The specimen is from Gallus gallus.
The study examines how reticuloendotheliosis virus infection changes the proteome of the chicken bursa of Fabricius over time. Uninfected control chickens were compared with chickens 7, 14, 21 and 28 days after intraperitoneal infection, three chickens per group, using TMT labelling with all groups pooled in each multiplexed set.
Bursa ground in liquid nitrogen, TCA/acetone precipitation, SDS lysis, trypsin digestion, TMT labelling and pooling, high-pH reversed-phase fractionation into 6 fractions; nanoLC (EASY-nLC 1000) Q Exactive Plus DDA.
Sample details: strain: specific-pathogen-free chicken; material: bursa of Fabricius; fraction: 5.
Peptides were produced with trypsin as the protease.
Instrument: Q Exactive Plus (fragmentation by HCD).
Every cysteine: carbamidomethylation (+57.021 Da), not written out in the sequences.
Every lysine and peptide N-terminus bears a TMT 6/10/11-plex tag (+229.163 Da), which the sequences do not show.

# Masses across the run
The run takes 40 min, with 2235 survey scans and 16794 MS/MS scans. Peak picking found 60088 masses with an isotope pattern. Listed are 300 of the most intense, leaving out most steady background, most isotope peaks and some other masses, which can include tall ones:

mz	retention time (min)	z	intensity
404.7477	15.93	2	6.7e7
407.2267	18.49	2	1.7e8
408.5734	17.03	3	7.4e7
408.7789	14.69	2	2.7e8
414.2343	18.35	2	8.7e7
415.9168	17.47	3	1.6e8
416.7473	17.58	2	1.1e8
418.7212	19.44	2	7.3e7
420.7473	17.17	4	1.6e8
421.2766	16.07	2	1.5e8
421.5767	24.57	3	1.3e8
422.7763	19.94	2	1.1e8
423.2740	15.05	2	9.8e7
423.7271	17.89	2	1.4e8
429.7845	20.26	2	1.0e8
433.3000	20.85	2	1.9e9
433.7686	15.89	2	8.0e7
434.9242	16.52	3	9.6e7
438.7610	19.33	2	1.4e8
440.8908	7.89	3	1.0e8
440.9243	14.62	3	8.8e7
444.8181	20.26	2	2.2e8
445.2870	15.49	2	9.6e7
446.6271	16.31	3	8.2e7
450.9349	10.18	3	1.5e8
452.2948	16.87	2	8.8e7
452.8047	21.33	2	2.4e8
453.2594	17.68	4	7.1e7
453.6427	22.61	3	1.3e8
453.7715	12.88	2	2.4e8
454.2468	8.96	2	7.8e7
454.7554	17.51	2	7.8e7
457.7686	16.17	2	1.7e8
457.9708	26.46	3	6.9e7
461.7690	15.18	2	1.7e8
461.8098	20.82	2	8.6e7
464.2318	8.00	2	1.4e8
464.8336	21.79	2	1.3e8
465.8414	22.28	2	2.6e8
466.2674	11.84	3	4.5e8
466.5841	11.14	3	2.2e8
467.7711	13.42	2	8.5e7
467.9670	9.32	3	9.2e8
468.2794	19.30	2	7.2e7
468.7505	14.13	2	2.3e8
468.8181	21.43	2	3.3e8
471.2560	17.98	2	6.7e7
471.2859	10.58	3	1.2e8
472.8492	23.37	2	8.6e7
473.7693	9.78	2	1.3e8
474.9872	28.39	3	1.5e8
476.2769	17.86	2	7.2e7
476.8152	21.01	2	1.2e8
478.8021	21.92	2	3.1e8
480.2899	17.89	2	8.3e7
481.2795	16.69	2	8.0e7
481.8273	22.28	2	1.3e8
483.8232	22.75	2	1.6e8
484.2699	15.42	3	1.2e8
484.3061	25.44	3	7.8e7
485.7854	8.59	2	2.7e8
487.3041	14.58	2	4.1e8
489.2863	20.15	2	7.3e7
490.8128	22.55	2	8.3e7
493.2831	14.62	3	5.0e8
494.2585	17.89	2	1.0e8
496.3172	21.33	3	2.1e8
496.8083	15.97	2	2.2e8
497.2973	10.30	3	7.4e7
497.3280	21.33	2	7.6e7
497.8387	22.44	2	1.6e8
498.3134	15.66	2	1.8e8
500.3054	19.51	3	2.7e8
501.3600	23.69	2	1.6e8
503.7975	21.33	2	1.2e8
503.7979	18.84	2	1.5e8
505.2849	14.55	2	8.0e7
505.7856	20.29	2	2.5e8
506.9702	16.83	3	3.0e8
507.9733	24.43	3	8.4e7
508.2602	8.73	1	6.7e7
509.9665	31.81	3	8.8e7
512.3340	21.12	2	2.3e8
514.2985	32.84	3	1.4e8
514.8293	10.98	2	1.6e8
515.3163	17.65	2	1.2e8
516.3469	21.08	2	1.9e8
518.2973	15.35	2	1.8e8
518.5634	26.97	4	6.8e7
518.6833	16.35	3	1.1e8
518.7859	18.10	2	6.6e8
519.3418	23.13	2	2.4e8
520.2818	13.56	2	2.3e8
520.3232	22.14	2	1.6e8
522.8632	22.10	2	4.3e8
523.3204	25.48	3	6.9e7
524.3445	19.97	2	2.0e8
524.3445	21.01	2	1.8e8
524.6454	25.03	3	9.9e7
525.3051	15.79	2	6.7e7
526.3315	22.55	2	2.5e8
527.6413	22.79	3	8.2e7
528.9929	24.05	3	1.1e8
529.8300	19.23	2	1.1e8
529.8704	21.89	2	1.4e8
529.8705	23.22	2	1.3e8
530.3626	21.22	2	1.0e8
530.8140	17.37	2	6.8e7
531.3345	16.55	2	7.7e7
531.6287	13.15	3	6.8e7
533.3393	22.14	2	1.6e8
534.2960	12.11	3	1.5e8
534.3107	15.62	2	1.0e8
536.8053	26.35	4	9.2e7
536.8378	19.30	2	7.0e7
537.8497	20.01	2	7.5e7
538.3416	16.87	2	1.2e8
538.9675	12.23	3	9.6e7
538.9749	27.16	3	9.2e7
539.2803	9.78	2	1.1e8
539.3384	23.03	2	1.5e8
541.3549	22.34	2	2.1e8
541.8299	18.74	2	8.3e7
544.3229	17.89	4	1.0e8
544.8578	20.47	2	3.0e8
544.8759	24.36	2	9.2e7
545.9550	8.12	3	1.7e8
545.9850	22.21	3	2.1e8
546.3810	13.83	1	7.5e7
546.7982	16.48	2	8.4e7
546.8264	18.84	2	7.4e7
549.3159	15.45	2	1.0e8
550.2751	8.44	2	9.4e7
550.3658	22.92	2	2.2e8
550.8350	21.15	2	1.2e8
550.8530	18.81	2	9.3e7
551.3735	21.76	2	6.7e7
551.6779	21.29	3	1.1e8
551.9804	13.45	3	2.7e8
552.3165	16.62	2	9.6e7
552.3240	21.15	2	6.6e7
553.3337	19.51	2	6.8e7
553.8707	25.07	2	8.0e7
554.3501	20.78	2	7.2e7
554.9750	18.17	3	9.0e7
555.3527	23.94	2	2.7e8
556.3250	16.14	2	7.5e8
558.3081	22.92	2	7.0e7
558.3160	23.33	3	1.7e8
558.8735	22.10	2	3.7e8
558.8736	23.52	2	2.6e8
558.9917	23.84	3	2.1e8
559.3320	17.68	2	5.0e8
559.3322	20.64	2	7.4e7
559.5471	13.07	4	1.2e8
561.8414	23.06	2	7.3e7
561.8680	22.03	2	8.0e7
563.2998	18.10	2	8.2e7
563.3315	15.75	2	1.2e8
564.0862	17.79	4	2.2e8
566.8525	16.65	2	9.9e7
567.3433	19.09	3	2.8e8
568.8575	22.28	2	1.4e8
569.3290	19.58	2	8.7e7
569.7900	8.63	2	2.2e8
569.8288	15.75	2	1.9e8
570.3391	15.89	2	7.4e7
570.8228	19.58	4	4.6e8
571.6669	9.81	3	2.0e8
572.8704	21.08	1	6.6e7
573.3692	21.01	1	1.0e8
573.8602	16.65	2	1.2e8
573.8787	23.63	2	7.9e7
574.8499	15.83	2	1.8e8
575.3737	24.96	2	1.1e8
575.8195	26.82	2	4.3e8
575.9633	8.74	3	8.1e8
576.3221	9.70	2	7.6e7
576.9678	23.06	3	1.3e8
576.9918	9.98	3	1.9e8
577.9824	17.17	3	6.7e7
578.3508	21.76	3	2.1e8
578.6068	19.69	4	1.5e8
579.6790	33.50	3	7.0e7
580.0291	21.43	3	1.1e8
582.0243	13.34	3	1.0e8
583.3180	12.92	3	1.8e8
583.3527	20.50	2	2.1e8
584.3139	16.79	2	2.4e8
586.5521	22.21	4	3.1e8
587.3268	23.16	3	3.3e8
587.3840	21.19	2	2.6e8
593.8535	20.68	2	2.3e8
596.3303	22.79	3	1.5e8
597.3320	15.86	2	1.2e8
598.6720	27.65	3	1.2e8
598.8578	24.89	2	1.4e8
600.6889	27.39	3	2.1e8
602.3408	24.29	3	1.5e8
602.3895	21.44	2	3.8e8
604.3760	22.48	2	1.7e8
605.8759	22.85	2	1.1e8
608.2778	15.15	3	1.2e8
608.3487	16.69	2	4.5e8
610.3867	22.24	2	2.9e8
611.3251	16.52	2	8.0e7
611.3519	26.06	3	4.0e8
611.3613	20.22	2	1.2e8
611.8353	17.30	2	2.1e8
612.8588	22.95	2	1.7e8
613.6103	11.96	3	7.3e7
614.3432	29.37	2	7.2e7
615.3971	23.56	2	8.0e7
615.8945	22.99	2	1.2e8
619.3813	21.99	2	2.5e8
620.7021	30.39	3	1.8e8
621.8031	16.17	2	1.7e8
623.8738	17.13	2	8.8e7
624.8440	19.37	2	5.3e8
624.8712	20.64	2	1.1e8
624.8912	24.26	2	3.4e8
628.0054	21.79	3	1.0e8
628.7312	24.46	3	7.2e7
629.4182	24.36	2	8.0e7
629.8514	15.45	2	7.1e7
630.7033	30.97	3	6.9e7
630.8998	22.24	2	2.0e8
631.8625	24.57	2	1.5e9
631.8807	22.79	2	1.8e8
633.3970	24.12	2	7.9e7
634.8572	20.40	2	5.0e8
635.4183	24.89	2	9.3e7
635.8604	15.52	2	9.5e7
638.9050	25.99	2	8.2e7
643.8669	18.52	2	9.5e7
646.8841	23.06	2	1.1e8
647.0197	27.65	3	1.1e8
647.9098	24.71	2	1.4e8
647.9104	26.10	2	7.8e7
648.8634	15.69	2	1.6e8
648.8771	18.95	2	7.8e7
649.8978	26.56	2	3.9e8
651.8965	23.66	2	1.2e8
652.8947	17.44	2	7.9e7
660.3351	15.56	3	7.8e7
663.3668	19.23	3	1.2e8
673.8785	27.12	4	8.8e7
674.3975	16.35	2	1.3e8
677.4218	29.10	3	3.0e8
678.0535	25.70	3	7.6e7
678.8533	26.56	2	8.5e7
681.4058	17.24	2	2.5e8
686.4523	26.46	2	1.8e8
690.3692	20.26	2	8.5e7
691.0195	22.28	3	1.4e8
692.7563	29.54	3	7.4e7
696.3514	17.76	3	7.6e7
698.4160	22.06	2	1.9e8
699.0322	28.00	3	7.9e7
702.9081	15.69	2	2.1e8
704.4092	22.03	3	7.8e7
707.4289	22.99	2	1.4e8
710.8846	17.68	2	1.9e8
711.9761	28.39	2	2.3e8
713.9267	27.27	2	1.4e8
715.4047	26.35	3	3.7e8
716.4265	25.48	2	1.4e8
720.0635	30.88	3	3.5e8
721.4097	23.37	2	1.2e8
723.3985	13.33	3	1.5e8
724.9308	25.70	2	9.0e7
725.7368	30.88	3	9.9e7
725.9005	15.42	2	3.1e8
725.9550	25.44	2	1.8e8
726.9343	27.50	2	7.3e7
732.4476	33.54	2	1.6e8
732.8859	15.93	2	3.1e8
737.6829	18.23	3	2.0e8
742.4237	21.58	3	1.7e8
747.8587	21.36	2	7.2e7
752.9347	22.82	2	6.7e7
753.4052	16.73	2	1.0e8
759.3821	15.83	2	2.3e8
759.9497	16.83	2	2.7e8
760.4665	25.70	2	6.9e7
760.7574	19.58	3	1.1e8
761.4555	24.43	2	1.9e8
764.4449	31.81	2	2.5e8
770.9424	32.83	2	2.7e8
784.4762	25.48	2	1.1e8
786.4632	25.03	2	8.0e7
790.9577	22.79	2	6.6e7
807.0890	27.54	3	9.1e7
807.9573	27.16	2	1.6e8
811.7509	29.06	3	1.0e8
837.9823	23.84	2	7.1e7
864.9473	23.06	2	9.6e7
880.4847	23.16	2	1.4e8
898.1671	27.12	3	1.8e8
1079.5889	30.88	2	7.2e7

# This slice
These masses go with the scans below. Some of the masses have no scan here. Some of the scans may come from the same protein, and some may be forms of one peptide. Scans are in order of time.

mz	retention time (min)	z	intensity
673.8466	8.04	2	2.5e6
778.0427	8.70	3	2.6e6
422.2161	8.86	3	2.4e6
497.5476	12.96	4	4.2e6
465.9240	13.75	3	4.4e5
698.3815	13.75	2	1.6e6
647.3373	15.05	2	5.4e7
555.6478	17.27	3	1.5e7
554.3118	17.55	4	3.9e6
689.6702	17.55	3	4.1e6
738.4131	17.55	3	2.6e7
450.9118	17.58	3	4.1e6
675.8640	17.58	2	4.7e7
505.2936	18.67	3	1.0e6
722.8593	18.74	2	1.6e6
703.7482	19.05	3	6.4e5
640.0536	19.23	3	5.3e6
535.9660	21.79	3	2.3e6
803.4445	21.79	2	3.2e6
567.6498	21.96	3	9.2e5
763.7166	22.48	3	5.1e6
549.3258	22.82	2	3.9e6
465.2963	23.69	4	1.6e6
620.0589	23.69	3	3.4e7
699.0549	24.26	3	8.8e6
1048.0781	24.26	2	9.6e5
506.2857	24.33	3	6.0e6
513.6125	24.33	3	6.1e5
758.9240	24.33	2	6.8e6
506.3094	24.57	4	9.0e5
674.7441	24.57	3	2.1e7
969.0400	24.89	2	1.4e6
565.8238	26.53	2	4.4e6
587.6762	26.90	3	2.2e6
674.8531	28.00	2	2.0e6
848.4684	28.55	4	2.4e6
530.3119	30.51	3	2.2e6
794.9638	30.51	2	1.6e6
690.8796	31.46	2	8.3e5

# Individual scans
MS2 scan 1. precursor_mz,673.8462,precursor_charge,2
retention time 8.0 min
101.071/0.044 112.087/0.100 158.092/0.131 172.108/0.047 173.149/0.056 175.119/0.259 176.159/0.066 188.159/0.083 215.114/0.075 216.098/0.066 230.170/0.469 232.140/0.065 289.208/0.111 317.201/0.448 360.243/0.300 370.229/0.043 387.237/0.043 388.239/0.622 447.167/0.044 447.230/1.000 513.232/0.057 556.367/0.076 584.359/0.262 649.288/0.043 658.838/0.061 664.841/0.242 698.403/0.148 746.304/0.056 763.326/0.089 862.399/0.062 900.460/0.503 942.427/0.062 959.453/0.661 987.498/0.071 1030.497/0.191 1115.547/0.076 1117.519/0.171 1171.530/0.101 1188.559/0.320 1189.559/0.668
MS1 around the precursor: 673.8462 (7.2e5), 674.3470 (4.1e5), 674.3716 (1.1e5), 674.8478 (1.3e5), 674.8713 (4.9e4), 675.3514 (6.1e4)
Match: SAPVNSDSQGR (99%)
Fragment ions: 175.119 = y1; 232.140 = y2; 447.230 = y4; 649.288 = y6; 763.326 = y7; 862.399 = y8; 959.453 = y9; 1030.497 = y10; 317.201 = b1; 388.239 = b2; 584.359 = b4; 698.403 = b5; 900.460 = b7; 987.498 = b8; 1115.547 = b9; 158.092 = y1-NH3; 215.114 = y2-NH3; 746.304 = y7-NH3; 942.427 = y9-NH3; 370.229 = b2-H2O; 289.208 = a1; 360.243 = a2; 556.367 = a4; 664.841 = parent-H2O^2; 216.098 = internal SQ; 513.232 = internal PVNSD; 101.071 = imm Q; 112.087 = imm R-NH3; 230.170 = whole tag

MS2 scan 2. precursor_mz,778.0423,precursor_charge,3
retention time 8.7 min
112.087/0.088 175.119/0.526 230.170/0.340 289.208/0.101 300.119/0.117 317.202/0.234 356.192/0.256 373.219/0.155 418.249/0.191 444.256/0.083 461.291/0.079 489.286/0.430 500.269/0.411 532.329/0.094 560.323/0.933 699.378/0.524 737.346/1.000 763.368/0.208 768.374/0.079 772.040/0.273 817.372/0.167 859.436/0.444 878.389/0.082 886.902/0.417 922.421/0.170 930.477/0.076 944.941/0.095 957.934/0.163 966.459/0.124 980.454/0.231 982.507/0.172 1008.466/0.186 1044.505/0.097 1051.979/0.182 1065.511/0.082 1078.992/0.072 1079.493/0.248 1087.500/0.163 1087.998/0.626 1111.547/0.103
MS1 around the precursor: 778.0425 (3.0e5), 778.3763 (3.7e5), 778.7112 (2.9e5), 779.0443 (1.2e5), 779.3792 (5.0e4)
Match: no reliable match

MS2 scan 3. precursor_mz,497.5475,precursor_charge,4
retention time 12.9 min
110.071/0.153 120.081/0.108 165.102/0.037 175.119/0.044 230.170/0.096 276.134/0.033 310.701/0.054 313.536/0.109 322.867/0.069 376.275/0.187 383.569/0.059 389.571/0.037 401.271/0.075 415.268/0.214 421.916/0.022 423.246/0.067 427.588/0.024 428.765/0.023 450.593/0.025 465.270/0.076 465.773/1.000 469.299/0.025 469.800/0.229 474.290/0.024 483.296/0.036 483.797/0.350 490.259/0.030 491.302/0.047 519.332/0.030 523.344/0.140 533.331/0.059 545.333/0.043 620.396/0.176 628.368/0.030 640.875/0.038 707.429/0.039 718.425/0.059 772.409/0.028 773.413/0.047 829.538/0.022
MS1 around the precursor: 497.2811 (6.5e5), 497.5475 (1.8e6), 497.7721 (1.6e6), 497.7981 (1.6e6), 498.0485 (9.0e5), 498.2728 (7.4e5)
Match: KGGQHVTNSPFK (99%)
Fragment ions: 376.275 = y1; 523.344 = y2; 620.396 = y3; 310.701 = y3^2; 707.429 = y4; 415.268 = b4^2; 483.797 = b5^2; 322.867 = b5^3; 533.331 = b6^2; 389.571 = b7^3; 640.875 = b8^2; 427.588 = b8^3; 110.071 = imm H; 120.081 = imm F; 230.170 = whole tag

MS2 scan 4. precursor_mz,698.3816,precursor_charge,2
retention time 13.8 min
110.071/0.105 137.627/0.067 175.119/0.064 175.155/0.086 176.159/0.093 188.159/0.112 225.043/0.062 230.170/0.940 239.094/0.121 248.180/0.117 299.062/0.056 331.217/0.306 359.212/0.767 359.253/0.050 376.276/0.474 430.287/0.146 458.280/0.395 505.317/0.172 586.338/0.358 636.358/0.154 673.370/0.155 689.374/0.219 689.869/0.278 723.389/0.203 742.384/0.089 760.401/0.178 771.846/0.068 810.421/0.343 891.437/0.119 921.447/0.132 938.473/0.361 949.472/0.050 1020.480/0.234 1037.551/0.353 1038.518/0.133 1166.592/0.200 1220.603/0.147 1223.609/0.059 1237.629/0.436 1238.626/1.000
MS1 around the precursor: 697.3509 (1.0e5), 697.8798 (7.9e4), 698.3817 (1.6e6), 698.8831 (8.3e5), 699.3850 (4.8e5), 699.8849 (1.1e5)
Match: EVQSSMEK (99%)
Fragment ions: 376.276 = y1; 505.317 = y2; 636.358 = y3; 723.389 = y4; 810.421 = y5; 938.473 = y6; 1037.551 = y7; 359.212 = b1; 458.280 = b2; 586.338 = b3; 673.370 = b4; 760.401 = b5; 891.437 = b6; 1020.480 = b7; 921.447 = y6-NH3; 742.384 = b5-H2O; 331.217 = a1; 430.287 = a2; 689.374 = parent-H2O^2; 689.869 = parent-NH3^2; 230.170 = whole tag

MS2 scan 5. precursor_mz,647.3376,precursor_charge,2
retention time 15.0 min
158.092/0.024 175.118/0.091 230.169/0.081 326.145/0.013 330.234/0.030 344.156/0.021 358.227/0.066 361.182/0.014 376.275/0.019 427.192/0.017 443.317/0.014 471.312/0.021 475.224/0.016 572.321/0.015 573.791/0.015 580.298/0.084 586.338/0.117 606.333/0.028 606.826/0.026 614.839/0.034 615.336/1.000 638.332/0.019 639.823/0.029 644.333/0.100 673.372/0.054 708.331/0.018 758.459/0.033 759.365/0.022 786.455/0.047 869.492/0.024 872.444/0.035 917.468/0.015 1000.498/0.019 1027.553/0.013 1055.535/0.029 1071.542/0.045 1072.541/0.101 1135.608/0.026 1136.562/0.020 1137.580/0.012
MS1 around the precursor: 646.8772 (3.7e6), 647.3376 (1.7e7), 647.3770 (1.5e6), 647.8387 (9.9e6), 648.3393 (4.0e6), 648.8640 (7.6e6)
Match: QLDSLM(+15.99)GER (99%)
Fragment ions: 175.118 = y1; 361.182 = y3; 708.331 = y6; 358.227 = b1; 471.312 = b2; 586.338 = b3; 673.372 = b4; 786.455 = b5; 158.092 = y1-NH3; 344.156 = y3-NH3; 644.333 = y6-CH4SO; 759.365 = y7-CH4SO; 872.444 = y8-CH4SO; 869.492 = b6-CH4SO; 330.234 = a1; 443.317 = a2; 758.459 = a5; 615.336 = parent-CH4SO^2; 638.332 = parent-H2O^2; 230.169 = whole tag

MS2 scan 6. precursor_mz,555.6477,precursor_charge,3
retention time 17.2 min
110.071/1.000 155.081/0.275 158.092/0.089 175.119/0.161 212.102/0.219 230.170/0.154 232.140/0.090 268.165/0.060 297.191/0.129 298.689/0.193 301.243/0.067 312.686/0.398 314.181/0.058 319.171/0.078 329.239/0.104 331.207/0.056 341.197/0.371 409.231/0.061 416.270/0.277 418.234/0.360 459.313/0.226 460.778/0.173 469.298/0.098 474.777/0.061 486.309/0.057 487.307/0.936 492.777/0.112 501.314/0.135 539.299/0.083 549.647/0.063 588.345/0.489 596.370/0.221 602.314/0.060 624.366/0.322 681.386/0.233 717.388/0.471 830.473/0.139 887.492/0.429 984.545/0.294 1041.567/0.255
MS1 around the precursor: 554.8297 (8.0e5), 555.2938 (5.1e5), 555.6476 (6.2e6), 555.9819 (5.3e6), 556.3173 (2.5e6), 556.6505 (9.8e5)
Match: VSAHGPGLESGLVGR (99%)
Fragment ions: 175.119 = y1; 232.140 = y2; 331.207 = y3; 501.314 = y5; 588.345 = y6; 717.388 = y7; 830.473 = y8; 887.492 = y9; 984.545 = y10; 492.777 = y10^2; 1041.567 = y11; 329.239 = b1; 416.270 = b2; 487.307 = b3; 624.366 = b4; 312.686 = b4^2; 681.386 = b5; 341.197 = b5^2; 418.234 = b7^2; 474.777 = b8^2; 539.299 = b9^2; 158.092 = y1-NH3; 314.181 = y3-NH3; 469.298 = b3-H2O; 409.231 = b7-H2O^2; 602.314 = b11-H2O^2; 301.243 = a1; 459.313 = a3; 596.370 = a4; 549.647 = parent-H2O^3; 155.081 = internal GP; 212.102 = internal GPG; 268.165 = internal PGL; 110.071 = imm H; 230.170 = whole tag

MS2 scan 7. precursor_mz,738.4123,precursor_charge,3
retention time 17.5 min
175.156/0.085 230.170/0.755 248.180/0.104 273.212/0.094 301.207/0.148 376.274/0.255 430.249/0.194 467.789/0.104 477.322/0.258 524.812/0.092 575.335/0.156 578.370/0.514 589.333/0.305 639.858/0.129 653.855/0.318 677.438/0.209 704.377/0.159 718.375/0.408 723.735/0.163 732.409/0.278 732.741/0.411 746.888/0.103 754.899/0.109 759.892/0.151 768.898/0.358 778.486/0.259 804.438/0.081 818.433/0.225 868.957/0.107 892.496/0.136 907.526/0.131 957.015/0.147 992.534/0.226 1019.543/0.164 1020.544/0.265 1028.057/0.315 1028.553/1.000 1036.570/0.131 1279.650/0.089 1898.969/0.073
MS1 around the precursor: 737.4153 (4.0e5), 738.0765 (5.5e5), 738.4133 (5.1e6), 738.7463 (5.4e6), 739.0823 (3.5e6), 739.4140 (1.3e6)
Match: AEFKNEEETVTTK (99%)
Fragment ions: 376.274 = y1; 477.322 = y2; 578.370 = y3; 677.438 = y4; 778.486 = y5; 907.526 = y6; 1036.570 = y7; 1279.650 = y9; 892.496 = y11^2; 957.015 = y12^2; 301.207 = b1; 430.249 = b2; 467.789 = b4^2; 524.812 = b5^2; 589.333 = b6^2; 653.855 = b7^2; 718.375 = b8^2; 768.898 = b9^2; 818.433 = b10^2; 868.957 = b11^2; 1019.543 = y7-NH3; 759.892 = b9-H2O^2; 273.212 = a1; 732.409 = parent-H2O^3; 732.741 = parent-NH3^3; 230.170 = whole tag

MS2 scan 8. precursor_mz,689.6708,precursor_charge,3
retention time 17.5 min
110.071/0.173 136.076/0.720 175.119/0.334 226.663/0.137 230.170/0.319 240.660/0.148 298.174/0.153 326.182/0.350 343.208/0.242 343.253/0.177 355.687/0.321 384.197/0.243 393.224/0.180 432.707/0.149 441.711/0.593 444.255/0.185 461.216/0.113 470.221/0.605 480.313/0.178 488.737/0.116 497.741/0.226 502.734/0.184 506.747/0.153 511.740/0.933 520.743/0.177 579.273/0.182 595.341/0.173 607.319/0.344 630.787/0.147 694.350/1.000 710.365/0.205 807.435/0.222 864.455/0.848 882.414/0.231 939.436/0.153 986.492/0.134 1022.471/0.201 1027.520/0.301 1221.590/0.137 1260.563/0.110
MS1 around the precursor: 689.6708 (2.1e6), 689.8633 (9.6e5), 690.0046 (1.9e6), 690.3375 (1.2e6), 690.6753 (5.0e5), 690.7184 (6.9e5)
Match: IHDN(+0.98)GDGTYGISYTPAR (99%)
Fragment ions: 175.119 = y1; 343.208 = y3; 444.255 = y4; 607.319 = y5; 694.350 = y6; 807.435 = y7; 864.455 = y8; 1027.520 = y9; 343.253 = b1; 480.313 = b2; 240.660 = b2^2; 595.341 = b3; 298.174 = b3^2; 710.365 = b4; 355.687 = b4^2; 384.197 = b5^2; 882.414 = b6; 441.711 = b6^2; 939.436 = b7; 470.221 = b7^2; 520.743 = b8^2; 1260.563 = b10; 630.787 = b10^2; 326.182 = y3-NH3; 432.707 = b6-H2O^2; 461.216 = b7-H2O^2; 1022.471 = b8-H2O; 511.740 = b8-H2O^2; 110.071 = imm H; 136.076 = imm Y; 230.170 = whole tag

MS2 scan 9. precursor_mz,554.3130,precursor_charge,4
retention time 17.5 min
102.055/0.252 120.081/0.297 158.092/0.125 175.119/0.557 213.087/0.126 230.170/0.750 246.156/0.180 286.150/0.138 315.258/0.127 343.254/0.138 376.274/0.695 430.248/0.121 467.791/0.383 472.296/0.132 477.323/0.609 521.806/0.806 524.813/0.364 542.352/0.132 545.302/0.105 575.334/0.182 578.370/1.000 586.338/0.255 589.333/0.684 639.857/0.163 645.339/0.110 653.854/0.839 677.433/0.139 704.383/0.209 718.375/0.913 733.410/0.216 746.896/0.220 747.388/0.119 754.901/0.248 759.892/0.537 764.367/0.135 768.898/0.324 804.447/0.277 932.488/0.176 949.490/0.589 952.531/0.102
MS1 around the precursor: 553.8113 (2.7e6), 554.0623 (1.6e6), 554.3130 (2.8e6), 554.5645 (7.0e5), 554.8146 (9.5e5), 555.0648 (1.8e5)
Match: AEFKNEEETVTTK with an M+1 precursor (99%)
Fragment ions: 376.274 = y1; 477.323 = y2; 578.370 = y3; 677.433 = y4; 430.248 = b2; 467.791 = b4^2; 524.813 = b5^2; 589.333 = b6^2; 653.854 = b7^2; 718.375 = b8^2; 768.898 = b9^2; 645.339 = b7-NH3^2; 759.892 = b9-H2O^2; 102.055 = imm E; 120.081 = imm F; 230.170 = whole tag

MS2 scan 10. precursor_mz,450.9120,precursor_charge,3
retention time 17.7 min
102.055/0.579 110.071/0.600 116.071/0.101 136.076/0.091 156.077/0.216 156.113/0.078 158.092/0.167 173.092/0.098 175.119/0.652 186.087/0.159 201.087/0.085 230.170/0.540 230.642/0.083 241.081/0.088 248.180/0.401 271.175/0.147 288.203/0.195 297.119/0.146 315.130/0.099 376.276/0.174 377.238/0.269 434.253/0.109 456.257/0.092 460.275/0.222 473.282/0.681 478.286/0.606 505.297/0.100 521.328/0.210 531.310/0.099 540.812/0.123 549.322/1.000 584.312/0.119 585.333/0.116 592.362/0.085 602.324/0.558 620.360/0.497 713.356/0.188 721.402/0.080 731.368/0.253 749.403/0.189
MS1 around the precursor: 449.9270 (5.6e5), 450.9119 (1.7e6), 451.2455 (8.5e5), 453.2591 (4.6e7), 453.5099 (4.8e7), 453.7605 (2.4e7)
Match: FTAAEEGQLR (99%)
Fragment ions: 175.119 = y1; 288.203 = y2; 473.282 = y4; 602.324 = y5; 731.368 = y6; 377.238 = b1; 478.286 = b2; 549.322 = b3; 620.360 = b4; 749.403 = b5; 158.092 = y1-NH3; 271.175 = y2-NH3; 456.257 = y4-NH3; 584.312 = y5-H2O; 713.356 = y6-H2O; 460.275 = b2-H2O; 531.310 = b3-H2O; 521.328 = a3; 592.362 = a4; 721.402 = a5; 173.092 = internal TA; 186.087 = internal GQ; 201.087 = internal AE; 297.119 = internal EGQ-H2O; 315.130 = internal EGQ; 102.055 = imm E; 230.170 = whole tag

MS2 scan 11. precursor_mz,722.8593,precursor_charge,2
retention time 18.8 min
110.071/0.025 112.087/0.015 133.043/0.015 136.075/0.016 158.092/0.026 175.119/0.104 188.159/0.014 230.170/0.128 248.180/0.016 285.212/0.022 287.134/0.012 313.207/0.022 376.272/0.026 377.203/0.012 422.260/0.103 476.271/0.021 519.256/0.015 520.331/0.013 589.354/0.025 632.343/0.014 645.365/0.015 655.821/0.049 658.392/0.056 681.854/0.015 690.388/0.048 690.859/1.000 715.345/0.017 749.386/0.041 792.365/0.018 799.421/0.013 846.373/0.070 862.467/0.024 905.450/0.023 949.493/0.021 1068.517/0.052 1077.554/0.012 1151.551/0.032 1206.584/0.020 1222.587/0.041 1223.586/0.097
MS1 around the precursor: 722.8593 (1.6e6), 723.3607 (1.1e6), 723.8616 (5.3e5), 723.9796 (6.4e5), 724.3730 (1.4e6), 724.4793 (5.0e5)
Match: M(+15.99)YLCLSQER (90%)
Fragment ions: 175.119 = y1; 519.256 = y4; 632.343 = y5; 792.365 = y6; 905.450 = y7; 1068.517 = y8; 377.203 = b1; 158.092 = y1-NH3; 287.134 = y2-NH3; 476.271 = b2-CH4SO; 589.354 = b3-CH4SO; 749.386 = b4-CH4SO; 862.467 = b5-CH4SO; 1077.554 = b7-CH4SO; 690.859 = parent-CH4SO^2; 112.087 = imm R-NH3; 133.043 = imm C(cam); 136.075 = imm Y; 230.170 = whole tag

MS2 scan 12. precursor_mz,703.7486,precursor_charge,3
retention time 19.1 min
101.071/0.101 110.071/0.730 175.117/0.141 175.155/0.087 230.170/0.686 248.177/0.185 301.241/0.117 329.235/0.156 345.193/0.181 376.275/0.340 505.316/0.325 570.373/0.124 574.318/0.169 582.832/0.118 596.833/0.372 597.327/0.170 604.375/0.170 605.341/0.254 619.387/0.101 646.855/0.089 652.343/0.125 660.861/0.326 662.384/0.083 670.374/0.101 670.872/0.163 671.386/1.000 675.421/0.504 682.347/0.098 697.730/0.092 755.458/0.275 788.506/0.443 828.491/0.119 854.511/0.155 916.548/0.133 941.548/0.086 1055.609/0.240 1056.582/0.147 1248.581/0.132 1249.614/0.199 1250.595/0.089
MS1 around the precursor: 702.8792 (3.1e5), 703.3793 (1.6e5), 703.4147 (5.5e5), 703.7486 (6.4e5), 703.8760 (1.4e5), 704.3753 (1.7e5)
Match: VLQGQVSNHQIAVEK with an M+1 precursor (99%)
Fragment ions: 376.275 = y1; 505.316 = y2; 604.375 = y3; 675.421 = y4; 788.506 = y5; 916.548 = y6; 329.235 = b1; 570.373 = b3; 755.458 = b5; 941.548 = b7; 1055.609 = b8; 596.833 = b9^2; 660.861 = b10^2; 652.343 = b10-NH3^2; 301.241 = a1; 697.730 = parent-NH3^3; 101.071 = imm Q; 110.071 = imm H; 230.170 = whole tag

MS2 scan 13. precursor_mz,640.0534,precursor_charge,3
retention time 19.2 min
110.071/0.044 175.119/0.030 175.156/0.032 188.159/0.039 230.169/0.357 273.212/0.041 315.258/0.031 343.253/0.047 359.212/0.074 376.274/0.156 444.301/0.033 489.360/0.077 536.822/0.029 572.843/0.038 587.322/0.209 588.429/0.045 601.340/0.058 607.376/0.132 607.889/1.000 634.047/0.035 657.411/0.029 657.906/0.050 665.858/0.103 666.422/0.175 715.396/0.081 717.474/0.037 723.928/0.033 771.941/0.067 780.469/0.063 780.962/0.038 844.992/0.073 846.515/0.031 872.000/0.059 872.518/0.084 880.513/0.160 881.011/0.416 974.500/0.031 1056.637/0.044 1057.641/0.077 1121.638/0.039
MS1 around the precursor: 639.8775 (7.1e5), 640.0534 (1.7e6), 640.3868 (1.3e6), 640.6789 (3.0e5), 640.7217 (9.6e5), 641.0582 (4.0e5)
Match: ELDQKEEVIK (99%)
Fragment ions: 376.274 = y1; 489.360 = y2; 588.429 = y3; 717.474 = y4; 846.515 = y5; 666.422 = y7^2; 723.928 = y8^2; 780.469 = y9^2; 359.212 = b1; 587.322 = b3; 715.396 = b4; 536.822 = b5^2; 601.340 = b6^2; 665.858 = b7^2; 771.941 = b9^2; 657.411 = y7-H2O^2; 657.906 = y7-NH3^2; 444.301 = a2; 634.047 = parent-H2O^3; 230.169 = whole tag

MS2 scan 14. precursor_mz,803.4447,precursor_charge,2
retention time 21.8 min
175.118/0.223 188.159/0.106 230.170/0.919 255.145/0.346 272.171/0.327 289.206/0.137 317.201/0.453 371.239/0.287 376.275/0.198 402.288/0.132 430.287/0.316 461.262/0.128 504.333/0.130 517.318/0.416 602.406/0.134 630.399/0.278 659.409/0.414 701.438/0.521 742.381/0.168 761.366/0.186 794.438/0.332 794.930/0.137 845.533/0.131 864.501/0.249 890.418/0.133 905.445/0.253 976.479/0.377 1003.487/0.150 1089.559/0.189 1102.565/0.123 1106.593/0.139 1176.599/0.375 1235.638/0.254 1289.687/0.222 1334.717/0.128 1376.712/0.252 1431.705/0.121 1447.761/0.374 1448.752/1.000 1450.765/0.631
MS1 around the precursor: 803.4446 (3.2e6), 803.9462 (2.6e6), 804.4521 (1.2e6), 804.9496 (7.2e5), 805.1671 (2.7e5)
Match: SLSIAYGGQEVPR (99%)
Fragment ions: 175.118 = y1; 272.171 = y2; 371.239 = y3; 742.381 = y7; 905.445 = y8; 976.479 = y9; 1089.559 = y10; 1176.599 = y11; 1289.687 = y12; 317.201 = b1; 430.287 = b2; 517.318 = b3; 630.399 = b4; 701.438 = b5; 864.501 = b6; 1106.593 = b9; 1235.638 = b10; 1334.717 = b11; 255.145 = y2-NH3; 289.206 = a1; 402.288 = a2; 602.406 = a4; 794.438 = parent-H2O^2; 794.930 = parent-NH3^2; 230.170 = whole tag

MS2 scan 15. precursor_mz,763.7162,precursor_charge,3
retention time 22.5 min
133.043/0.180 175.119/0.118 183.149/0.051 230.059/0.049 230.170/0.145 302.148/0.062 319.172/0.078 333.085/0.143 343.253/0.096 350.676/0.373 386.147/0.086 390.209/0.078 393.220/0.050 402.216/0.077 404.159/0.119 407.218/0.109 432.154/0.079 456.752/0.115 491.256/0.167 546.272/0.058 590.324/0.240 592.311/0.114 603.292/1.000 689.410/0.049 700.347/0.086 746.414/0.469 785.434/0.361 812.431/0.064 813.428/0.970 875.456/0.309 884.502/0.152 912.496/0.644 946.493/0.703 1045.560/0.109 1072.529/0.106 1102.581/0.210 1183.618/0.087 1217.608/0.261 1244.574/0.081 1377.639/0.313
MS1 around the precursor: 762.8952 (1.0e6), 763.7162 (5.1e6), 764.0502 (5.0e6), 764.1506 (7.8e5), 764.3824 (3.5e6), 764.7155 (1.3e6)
Match: GDSGGPLVCN(+0.98)GVAEGVVTAGSR (99%)
Fragment ions: 175.119 = y1; 319.172 = y3; 390.209 = y4; 491.256 = y5; 590.324 = y6; 746.414 = y8; 875.456 = y9; 946.493 = y10; 1045.560 = y11; 1102.581 = y12; 1217.608 = y13; 1377.639 = y14; 402.216 = b2; 546.272 = b4; 603.292 = b5; 700.347 = b6; 813.428 = b7; 912.496 = b8; 1072.529 = b9; 1244.574 = b11; 302.148 = y3-NH3; 785.434 = a7; 884.502 = a8; 333.085 = internal CN(+0.98)G; 432.154 = internal VCN(+0.98)G; 133.043 = imm C(cam); 230.170 = whole tag

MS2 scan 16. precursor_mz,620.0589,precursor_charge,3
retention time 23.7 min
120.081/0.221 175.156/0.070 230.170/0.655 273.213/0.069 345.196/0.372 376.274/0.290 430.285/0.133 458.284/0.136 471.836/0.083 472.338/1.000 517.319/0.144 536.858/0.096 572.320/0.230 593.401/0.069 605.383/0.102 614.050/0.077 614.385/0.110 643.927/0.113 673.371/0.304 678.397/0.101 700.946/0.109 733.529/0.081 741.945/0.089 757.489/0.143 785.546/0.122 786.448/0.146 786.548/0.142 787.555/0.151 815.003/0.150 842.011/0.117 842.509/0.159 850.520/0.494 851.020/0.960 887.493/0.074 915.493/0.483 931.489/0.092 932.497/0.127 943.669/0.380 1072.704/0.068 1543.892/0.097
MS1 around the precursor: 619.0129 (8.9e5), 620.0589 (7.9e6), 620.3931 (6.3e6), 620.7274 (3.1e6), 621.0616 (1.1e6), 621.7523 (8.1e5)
Match: DINTLEPLKK (99%)
Fragment ions: 376.274 = y1; 733.529 = y2; 943.669 = y4; 472.338 = y4^2; 1072.704 = y5; 536.858 = y5^2; 593.401 = y6^2; 643.927 = y7^2; 700.946 = y8^2; 757.489 = y9^2; 345.196 = b1; 458.284 = b2; 572.320 = b3; 673.371 = b4; 786.448 = b5; 915.493 = b6; 741.945 = b9^2; 430.285 = a2; 614.050 = parent-H2O^3; 614.385 = parent-NH3^3; 230.170 = whole tag

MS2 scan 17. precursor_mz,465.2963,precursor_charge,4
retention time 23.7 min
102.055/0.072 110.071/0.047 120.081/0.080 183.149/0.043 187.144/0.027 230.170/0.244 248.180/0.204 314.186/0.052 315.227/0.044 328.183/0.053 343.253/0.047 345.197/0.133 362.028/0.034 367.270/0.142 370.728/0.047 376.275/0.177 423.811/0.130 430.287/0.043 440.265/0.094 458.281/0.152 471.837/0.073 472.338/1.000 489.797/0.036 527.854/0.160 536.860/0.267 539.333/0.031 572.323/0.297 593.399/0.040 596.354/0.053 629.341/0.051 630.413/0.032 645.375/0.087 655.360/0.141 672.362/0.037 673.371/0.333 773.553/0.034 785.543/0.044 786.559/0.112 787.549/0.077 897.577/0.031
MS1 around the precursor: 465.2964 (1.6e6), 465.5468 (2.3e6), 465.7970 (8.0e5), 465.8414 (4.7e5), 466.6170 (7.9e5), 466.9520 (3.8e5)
The same neutral mass as scan 16, in a different charge state and at about the same time. The peaks in common include scan 16's b1, b2, b3, b4, y1, y4^2, y5^2 and y6^2.
Match: DINTLEPLKK (99%)
Fragment ions: 376.275 = y1; 367.270 = y2^2; 423.811 = y3^2; 472.338 = y4^2; 315.227 = y4^3; 536.860 = y5^2; 593.399 = y6^2; 345.197 = b1; 458.281 = b2; 572.323 = b3; 673.371 = b4; 527.854 = y5-H2O^2; 440.265 = b2-H2O; 655.360 = b4-H2O; 430.287 = a2; 645.375 = a4; 102.055 = imm E; 230.170 = whole tag

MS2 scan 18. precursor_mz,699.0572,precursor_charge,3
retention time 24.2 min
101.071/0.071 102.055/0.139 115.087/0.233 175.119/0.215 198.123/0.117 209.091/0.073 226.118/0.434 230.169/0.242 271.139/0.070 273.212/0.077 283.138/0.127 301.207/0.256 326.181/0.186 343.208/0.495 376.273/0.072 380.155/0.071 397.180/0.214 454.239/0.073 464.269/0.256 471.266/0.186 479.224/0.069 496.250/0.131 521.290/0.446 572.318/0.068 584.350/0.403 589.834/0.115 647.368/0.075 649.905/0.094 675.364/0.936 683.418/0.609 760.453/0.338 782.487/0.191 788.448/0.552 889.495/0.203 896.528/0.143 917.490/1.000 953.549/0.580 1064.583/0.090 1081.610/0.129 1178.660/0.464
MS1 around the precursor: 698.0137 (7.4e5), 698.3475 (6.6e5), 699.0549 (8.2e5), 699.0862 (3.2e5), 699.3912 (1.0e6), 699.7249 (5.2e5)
Match: AYGPGLEPQGNVVLQPAR (99%)
Fragment ions: 175.119 = y1; 343.208 = y3; 471.266 = y4; 584.350 = y5; 683.418 = y6; 782.487 = y7; 896.528 = y8; 953.549 = y9; 1081.610 = y10; 1178.660 = y11; 589.834 = y11^2; 301.207 = b1; 464.269 = b2; 521.290 = b3; 675.364 = b5; 788.448 = b6; 917.490 = b7; 326.181 = y3-NH3; 454.239 = y4-NH3; 1064.583 = y10-NH3; 273.212 = a1; 647.368 = a5; 760.453 = a6; 889.495 = a7; 198.123 = internal PQ-CO; 226.118 = internal PQ; 271.139 = internal GNV; 283.138 = internal PQG; 397.180 = internal PQGN; 496.250 = internal PQGNV; 101.071 = imm Q; 102.055 = imm E; 230.169 = whole tag

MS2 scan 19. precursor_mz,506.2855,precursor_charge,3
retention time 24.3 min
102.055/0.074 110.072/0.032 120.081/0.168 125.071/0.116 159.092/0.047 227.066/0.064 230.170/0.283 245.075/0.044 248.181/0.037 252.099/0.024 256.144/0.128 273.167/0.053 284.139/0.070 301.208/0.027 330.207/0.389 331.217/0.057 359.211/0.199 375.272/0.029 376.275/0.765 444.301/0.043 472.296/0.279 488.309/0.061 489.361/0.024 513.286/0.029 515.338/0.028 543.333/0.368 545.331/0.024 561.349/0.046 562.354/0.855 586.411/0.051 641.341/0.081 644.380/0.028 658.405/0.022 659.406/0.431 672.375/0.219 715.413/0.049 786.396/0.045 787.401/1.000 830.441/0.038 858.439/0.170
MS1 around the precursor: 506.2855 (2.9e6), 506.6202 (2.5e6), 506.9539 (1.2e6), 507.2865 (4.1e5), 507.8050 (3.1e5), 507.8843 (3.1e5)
Match: ELAEDAPWK (99%)
Fragment ions: 376.275 = y1; 562.354 = y2; 659.406 = y3; 330.207 = y3^2; 359.211 = b1; 472.296 = b2; 543.333 = b3; 672.375 = b4; 787.401 = b5; 858.439 = b6; 545.331 = y2-NH3; 273.167 = y2-NH3^2; 331.217 = a1; 444.301 = a2; 515.338 = a3; 644.380 = a4; 830.441 = a6; 227.066 = internal ED-H2O; 245.075 = internal ED; 256.144 = internal PW-CO; 284.139 = internal PW; 102.055 = imm E; 159.092 = imm W; 230.170 = whole tag

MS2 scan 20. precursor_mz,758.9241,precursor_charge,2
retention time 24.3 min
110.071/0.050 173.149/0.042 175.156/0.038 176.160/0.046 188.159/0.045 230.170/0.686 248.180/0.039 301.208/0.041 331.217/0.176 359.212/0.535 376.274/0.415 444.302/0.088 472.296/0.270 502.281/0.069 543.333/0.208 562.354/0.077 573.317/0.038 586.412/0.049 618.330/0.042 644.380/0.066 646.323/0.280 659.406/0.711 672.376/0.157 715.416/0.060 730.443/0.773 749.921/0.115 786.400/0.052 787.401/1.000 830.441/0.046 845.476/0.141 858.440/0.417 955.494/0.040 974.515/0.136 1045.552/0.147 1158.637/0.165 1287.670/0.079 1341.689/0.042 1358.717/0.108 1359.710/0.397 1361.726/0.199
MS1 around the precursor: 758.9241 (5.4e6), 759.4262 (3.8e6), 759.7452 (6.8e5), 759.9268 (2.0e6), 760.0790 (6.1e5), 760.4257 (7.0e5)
Same neutral mass as scan 19, in a different charge state and at about the same time. Shared peaks include scan 19's b2, b3, b4, b5, b6, y1, y2 and y3.
Match: ELAEDAPWK (99%)
Fragment ions: 376.274 = y1; 562.354 = y2; 659.406 = y3; 730.443 = y4; 845.476 = y5; 974.515 = y6; 1045.552 = y7; 1158.637 = y8; 359.212 = b1; 472.296 = b2; 543.333 = b3; 672.376 = b4; 787.401 = b5; 858.440 = b6; 955.494 = b7; 331.217 = a1; 444.302 = a2; 644.380 = a4; 830.441 = a6; 749.921 = parent-H2O^2; 230.170 = whole tag

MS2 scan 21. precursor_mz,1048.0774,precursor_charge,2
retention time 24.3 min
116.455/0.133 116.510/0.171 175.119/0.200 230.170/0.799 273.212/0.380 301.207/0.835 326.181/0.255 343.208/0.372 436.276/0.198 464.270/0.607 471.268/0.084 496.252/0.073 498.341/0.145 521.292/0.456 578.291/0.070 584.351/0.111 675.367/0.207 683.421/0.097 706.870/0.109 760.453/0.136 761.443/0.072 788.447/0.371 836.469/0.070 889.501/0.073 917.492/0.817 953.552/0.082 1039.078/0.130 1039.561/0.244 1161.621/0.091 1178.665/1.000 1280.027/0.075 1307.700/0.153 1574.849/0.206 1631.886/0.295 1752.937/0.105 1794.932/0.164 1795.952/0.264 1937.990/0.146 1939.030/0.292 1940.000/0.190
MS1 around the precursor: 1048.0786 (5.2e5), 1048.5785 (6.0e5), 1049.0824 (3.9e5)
Same neutral mass as scan 18, at another charge and at about the same time. Recurring here: that scan's b7, y1, y3, y4, y5, y6, y9 and y11.
Match: AYGPGLEPQGNVVLQPAR (99%)
Fragment ions: 175.119 = y1; 343.208 = y3; 471.268 = y4; 584.351 = y5; 683.421 = y6; 953.552 = y9; 1178.665 = y11; 1307.700 = y12; 1574.849 = y15; 1631.886 = y16; 1794.932 = y17; 301.207 = b1; 464.270 = b2; 521.292 = b3; 675.367 = b5; 788.447 = b6; 917.492 = b7; 1752.937 = b15; 326.181 = y3-NH3; 273.212 = a1; 436.276 = a2; 760.453 = a6; 889.501 = a7; 1039.078 = parent-H2O^2; 1039.561 = parent-NH3^2; 496.252 = internal PQGNV; 230.170 = whole tag

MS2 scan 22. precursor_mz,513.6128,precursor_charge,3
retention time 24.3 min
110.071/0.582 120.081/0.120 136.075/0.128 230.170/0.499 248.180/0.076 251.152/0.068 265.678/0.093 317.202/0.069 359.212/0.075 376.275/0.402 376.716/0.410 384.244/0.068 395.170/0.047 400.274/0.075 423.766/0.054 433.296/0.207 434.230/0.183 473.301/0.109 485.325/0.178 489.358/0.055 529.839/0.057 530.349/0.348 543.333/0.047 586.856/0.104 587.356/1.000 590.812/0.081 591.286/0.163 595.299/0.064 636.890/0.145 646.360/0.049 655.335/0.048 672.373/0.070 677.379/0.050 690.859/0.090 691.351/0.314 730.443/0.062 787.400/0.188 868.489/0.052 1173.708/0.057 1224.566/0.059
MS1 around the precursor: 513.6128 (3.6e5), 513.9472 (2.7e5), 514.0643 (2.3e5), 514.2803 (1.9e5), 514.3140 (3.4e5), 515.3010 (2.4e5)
Match: ELAEDAPWK with a sodium ion in place of a proton (+21.982 Da); the site is not settled (40%); other (60%)
Fragment ions: 376.275 = y1; 730.443 = y4; 434.230 = y5^2; 590.812 = y8^2; 359.212 = b1; 543.333 = b3; 672.373 = b4; 230.170 = whole tag

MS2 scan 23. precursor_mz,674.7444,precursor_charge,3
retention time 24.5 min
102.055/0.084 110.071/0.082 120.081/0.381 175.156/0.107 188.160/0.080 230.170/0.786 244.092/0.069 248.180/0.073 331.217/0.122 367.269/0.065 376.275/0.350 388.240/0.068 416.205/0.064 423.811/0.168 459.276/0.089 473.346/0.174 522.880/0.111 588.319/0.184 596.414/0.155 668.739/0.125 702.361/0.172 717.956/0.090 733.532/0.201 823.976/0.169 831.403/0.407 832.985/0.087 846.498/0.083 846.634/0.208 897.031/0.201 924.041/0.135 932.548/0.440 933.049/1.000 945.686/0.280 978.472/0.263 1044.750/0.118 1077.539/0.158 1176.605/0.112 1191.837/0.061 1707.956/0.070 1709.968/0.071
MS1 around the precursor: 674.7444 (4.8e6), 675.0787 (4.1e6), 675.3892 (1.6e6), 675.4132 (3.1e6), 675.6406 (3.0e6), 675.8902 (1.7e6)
Match: TGAENEFVVLKK (99%)
Fragment ions: 376.275 = y1; 733.532 = y2; 367.269 = y2^2; 423.811 = y3^2; 945.686 = y4; 473.346 = y4^2; 1044.750 = y5; 522.880 = y5^2; 596.414 = y6^2; 717.956 = y8^2; 331.217 = b1; 388.240 = b2; 459.276 = b3; 588.319 = b4; 702.361 = b5; 831.403 = b6; 978.472 = b7; 1077.539 = b8; 1176.605 = b9; 823.976 = b11^2; 668.739 = parent-H2O^3; 244.092 = internal EN; 102.055 = imm E; 120.081 = imm F; 230.170 = whole tag

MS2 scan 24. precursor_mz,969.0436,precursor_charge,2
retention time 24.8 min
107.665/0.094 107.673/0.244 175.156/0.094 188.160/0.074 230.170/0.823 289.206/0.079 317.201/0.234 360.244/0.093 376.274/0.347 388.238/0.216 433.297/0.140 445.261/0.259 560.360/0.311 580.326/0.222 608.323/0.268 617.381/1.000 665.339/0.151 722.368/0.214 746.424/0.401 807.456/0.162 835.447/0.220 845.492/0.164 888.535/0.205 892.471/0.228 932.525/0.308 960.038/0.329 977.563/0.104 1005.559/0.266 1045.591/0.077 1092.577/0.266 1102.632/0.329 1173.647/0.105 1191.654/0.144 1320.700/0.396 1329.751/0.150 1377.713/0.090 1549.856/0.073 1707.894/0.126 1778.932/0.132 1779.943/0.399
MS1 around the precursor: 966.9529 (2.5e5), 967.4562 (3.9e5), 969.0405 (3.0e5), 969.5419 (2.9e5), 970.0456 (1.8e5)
Match: SAGYGGLGLSVEGPSK (99%)
Fragment ions: 376.274 = y1; 560.360 = y3; 617.381 = y4; 746.424 = y5; 845.492 = y6; 932.525 = y7; 1045.591 = y8; 1102.632 = y9; 1329.751 = y12; 1549.856 = y14; 317.201 = b1; 388.238 = b2; 445.261 = b3; 608.323 = b4; 665.339 = b5; 722.368 = b6; 835.447 = b7; 892.471 = b8; 1005.559 = b9; 1092.577 = b10; 1191.654 = b11; 1320.700 = b12; 1377.713 = b13; 1173.647 = b11-H2O; 289.206 = a1; 360.244 = a2; 580.326 = a4; 807.456 = a7; 977.563 = a9; 960.038 = parent-H2O^2; 230.170 = whole tag

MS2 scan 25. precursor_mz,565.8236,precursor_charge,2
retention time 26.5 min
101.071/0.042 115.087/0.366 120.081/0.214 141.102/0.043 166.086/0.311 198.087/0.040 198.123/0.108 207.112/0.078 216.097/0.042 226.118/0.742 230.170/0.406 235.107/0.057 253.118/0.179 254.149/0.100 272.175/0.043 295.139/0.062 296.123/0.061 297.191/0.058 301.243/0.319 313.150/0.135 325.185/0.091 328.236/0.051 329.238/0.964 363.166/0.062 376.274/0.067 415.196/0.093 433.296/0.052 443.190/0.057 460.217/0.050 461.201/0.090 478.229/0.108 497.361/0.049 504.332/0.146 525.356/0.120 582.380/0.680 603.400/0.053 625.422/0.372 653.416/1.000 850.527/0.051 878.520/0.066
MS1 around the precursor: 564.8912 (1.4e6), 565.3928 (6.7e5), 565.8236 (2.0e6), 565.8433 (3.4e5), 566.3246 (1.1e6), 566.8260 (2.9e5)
Match: VPVGAPQSF (99%)
Fragment ions: 166.086 = y1; 253.118 = y2; 478.229 = y4; 329.238 = b1; 525.356 = b3; 582.380 = b4; 653.416 = b5; 878.520 = b7; 235.107 = y2-H2O; 363.166 = y3-H2O; 460.217 = y4-H2O; 461.201 = y4-NH3; 301.243 = a1; 497.361 = a3; 625.422 = a5; 850.527 = a7; 198.087 = internal QS-H2O; 198.123 = internal PQ-CO; 216.097 = internal QS; 226.118 = internal PQ; 254.149 = internal PVG; 295.139 = internal PQS-H2O; 313.150 = internal PQS; 325.185 = internal PVGA; 101.071 = imm Q; 120.081 = imm F; 230.170 = whole tag

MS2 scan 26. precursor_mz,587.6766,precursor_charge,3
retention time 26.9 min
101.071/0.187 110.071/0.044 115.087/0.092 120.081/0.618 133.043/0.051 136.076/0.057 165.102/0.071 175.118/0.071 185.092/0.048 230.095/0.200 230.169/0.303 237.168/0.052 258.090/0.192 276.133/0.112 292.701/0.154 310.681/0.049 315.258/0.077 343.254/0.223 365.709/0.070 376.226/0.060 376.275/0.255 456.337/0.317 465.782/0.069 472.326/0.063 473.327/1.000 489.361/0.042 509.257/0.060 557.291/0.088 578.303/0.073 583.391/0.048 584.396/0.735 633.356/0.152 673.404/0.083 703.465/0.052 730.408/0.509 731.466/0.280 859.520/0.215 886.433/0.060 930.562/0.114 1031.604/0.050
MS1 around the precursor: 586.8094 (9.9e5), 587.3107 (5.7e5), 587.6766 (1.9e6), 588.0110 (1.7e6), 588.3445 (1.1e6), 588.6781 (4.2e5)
Match: IIQFQATPCPK (99%)
Fragment ions: 376.275 = y1; 473.327 = y2; 237.168 = y2^2; 633.356 = y3; 730.408 = y4; 365.709 = y4^2; 343.254 = b1; 456.337 = b2; 584.396 = b3; 731.466 = b4; 859.520 = b5; 930.562 = b6; 1031.604 = b7; 315.258 = a1; 703.465 = a4; 230.095 = internal PC-CO; 258.090 = internal PC; 276.133 = internal QF; 101.071 = imm Q; 120.081 = imm F; 133.043 = imm C(cam); 230.169 = whole tag

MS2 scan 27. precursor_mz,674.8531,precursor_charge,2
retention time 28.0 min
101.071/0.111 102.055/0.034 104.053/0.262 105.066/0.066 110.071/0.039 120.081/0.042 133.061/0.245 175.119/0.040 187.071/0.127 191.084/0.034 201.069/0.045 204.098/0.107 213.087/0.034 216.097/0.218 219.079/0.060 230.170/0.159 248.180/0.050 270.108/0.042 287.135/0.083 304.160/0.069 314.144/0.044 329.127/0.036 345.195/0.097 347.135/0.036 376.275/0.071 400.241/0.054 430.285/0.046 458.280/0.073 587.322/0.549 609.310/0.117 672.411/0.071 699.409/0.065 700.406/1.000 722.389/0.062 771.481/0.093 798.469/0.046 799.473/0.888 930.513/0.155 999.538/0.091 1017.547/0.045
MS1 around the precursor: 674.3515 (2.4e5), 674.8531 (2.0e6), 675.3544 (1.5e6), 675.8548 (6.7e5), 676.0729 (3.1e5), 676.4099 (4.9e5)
Match: DIELVMSQAN (99%)
Fragment ions: 133.061 = y1; 204.098 = y2; 345.195 = b1; 458.280 = b2; 587.322 = b3; 700.406 = b4; 799.473 = b5; 930.513 = b6; 1017.547 = b7; 187.071 = y2-NH3; 314.144 = y3-H2O; 999.538 = b7-H2O; 430.285 = a2; 672.411 = a4; 771.481 = a5; 191.084 = internal MS-CO; 201.069 = internal MS-H2O; 216.097 = internal SQ; 219.079 = internal MS; 287.135 = internal SQA; 329.127 = internal MSQ-H2O; 347.135 = internal MSQ; 101.071 = imm Q; 102.055 = imm E; 104.053 = imm M; 230.170 = whole tag

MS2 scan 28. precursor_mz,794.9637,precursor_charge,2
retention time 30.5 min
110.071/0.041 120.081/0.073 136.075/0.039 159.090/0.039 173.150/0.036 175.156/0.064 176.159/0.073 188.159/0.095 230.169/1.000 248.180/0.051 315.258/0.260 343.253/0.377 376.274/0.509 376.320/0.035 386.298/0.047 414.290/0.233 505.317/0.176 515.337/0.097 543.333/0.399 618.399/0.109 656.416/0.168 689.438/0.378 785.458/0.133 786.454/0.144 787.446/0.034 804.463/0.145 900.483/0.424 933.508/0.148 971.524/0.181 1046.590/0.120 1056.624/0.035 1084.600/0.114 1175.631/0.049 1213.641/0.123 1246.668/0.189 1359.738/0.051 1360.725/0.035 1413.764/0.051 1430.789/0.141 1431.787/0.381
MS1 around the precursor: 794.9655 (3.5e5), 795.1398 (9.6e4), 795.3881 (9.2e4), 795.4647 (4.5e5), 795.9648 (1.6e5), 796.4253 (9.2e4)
Match: LAELEDALQ(+0.98)K (99%)
Fragment ions: 376.274 = y1; 505.317 = y2; 618.399 = y3; 689.438 = y4; 804.463 = y5; 933.508 = y6; 1046.590 = y7; 1175.631 = y8; 1246.668 = y9; 343.253 = b1; 414.290 = b2; 543.333 = b3; 656.416 = b4; 785.458 = b5; 900.483 = b6; 971.524 = b7; 1084.600 = b8; 1213.641 = b9; 315.258 = a1; 386.298 = a2; 515.337 = a3; 786.454 = parent-NH3^2; 230.169 = whole tag

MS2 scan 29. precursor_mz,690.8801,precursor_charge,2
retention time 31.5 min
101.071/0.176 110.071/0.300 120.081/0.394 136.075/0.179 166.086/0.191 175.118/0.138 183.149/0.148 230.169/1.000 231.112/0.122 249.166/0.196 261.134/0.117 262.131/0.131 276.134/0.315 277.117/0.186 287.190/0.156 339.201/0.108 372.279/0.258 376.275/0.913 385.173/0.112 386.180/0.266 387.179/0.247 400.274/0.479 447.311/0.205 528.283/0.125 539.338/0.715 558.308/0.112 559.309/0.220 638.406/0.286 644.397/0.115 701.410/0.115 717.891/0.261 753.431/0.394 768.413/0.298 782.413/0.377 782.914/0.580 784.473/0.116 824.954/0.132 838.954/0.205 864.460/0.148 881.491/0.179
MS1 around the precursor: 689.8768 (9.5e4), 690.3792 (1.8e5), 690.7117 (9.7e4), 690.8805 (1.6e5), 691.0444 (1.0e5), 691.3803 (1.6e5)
Match: unknown

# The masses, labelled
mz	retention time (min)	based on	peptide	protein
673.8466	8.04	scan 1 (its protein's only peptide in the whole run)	SAPVNSDSQGR	PIP4K2B (rests on one peptide)
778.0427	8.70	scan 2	unassigned	-
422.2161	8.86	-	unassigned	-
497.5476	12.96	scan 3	KGGQHVTNSPFK	CgABP260 (Q90WF0)
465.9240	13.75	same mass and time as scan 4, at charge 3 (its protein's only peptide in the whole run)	EVQSSMEK	SLC27A4 (rests on one peptide)
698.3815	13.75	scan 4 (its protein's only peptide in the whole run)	EVQSSMEK	SLC27A4 (rests on one peptide)
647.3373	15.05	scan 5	QLDSLM(+15.99)GER	KRT5
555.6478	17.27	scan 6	VSAHGPGLESGLVGR	CgABP260 (Q90WF0)
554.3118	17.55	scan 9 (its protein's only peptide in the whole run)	AEFKNEEETVTTK with an M+1 precursor	CLINT1 (rests on one peptide)
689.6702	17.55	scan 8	IHDN(+0.98)GDGTYGISYTPAR	CgABP260 (Q90WF0)
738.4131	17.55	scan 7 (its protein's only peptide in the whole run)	AEFKNEEETVTTK	CLINT1 (rests on one peptide)
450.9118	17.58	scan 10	FTAAEEGQLR	CgABP260 (Q90WF0)
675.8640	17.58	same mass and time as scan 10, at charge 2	FTAAEEGQLR	CgABP260 (Q90WF0)
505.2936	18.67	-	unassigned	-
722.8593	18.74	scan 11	M(+15.99)YLCLSQER	RBPJ
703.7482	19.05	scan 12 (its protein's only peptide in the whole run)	VLQGQVSNHQIAVEK with an M+1 precursor	DST (rests on one peptide)
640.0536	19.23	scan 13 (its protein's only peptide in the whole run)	ELDQKEEVIK	DST (rests on one peptide)
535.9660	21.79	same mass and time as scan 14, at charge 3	SLSIAYGGQEVPR	CgABP260 (Q90WF0)
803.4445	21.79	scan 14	SLSIAYGGQEVPR	CgABP260 (Q90WF0)
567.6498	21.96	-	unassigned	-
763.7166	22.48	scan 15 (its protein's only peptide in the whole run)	GDSGGPLVCN(+0.98)GVAEGVVTAGSR	CFD (rests on one peptide)
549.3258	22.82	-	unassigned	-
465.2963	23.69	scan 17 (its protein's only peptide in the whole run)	DINTLEPLKK	ANP32B (rests on one peptide)
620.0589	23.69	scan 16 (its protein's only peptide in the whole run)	DINTLEPLKK	ANP32B (rests on one peptide)
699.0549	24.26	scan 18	AYGPGLEPQGNVVLQPAR	CgABP260 (Q90WF0)
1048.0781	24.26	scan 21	AYGPGLEPQGNVVLQPAR	CgABP260 (Q90WF0)
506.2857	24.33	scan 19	ELAEDAPWK	CgABP260 (Q90WF0)
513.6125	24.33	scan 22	ELAEDAPWK plus a sodium ion in place of a proton (+21.982 Da), site not determined (only a guess)	CgABP260 (Q90WF0), if the peptide is right
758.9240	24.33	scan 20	ELAEDAPWK	CgABP260 (Q90WF0)
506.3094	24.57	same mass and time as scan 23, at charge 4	TGAENEFVVLKK	KRT5
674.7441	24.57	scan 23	TGAENEFVVLKK	KRT5
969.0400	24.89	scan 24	SAGYGGLGLSVEGPSK	CgABP260 (Q90WF0)
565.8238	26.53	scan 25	VPVGAPQSF	CgABP260 (Q90WF0)
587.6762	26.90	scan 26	IIQFQATPCPK	RBPJ
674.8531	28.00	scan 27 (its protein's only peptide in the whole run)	DIELVMSQAN	NACA (rests on one peptide)
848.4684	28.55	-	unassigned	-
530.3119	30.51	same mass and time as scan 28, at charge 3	LAELEDALQ(+0.98)K	KRT5
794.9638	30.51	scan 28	LAELEDALQ(+0.98)K	KRT5
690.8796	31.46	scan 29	unassigned	-

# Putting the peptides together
- Scans 3, 6, 8, 10, 14, 18, 19, 20, 21, 24 and 25: 9 peptides of CgABP260 (Q90WF0). These scans cover residues 24-32, 276-293, 968-976, 1017-1026, 1193-1209, 1342-1356, 1503-1515, 1960-1971 and 2009-2024 of its 2658 residues. Scan 22 may belong here too.
- Scans 5, 23 and 28: 3 peptides of Type II alpha-keratin IIA (KRT5, Q6PVZ5). These scans cover residues 235-243, 272-283 and 438-447 of its 599 residues.
- Scans 11 and 26: 2 peptides of Recombination signal binding protein for immunoglobulin kappa J region (RBPJ, A0A8V0YAI0). These scans cover residues 327-346 of its 531 residues.
- Scans 12 and 13: 2 peptides of Dystonin (DST, A0A8V0XCG5). These scans cover residues 874-883 and 4252-4266 of its 7767 residues.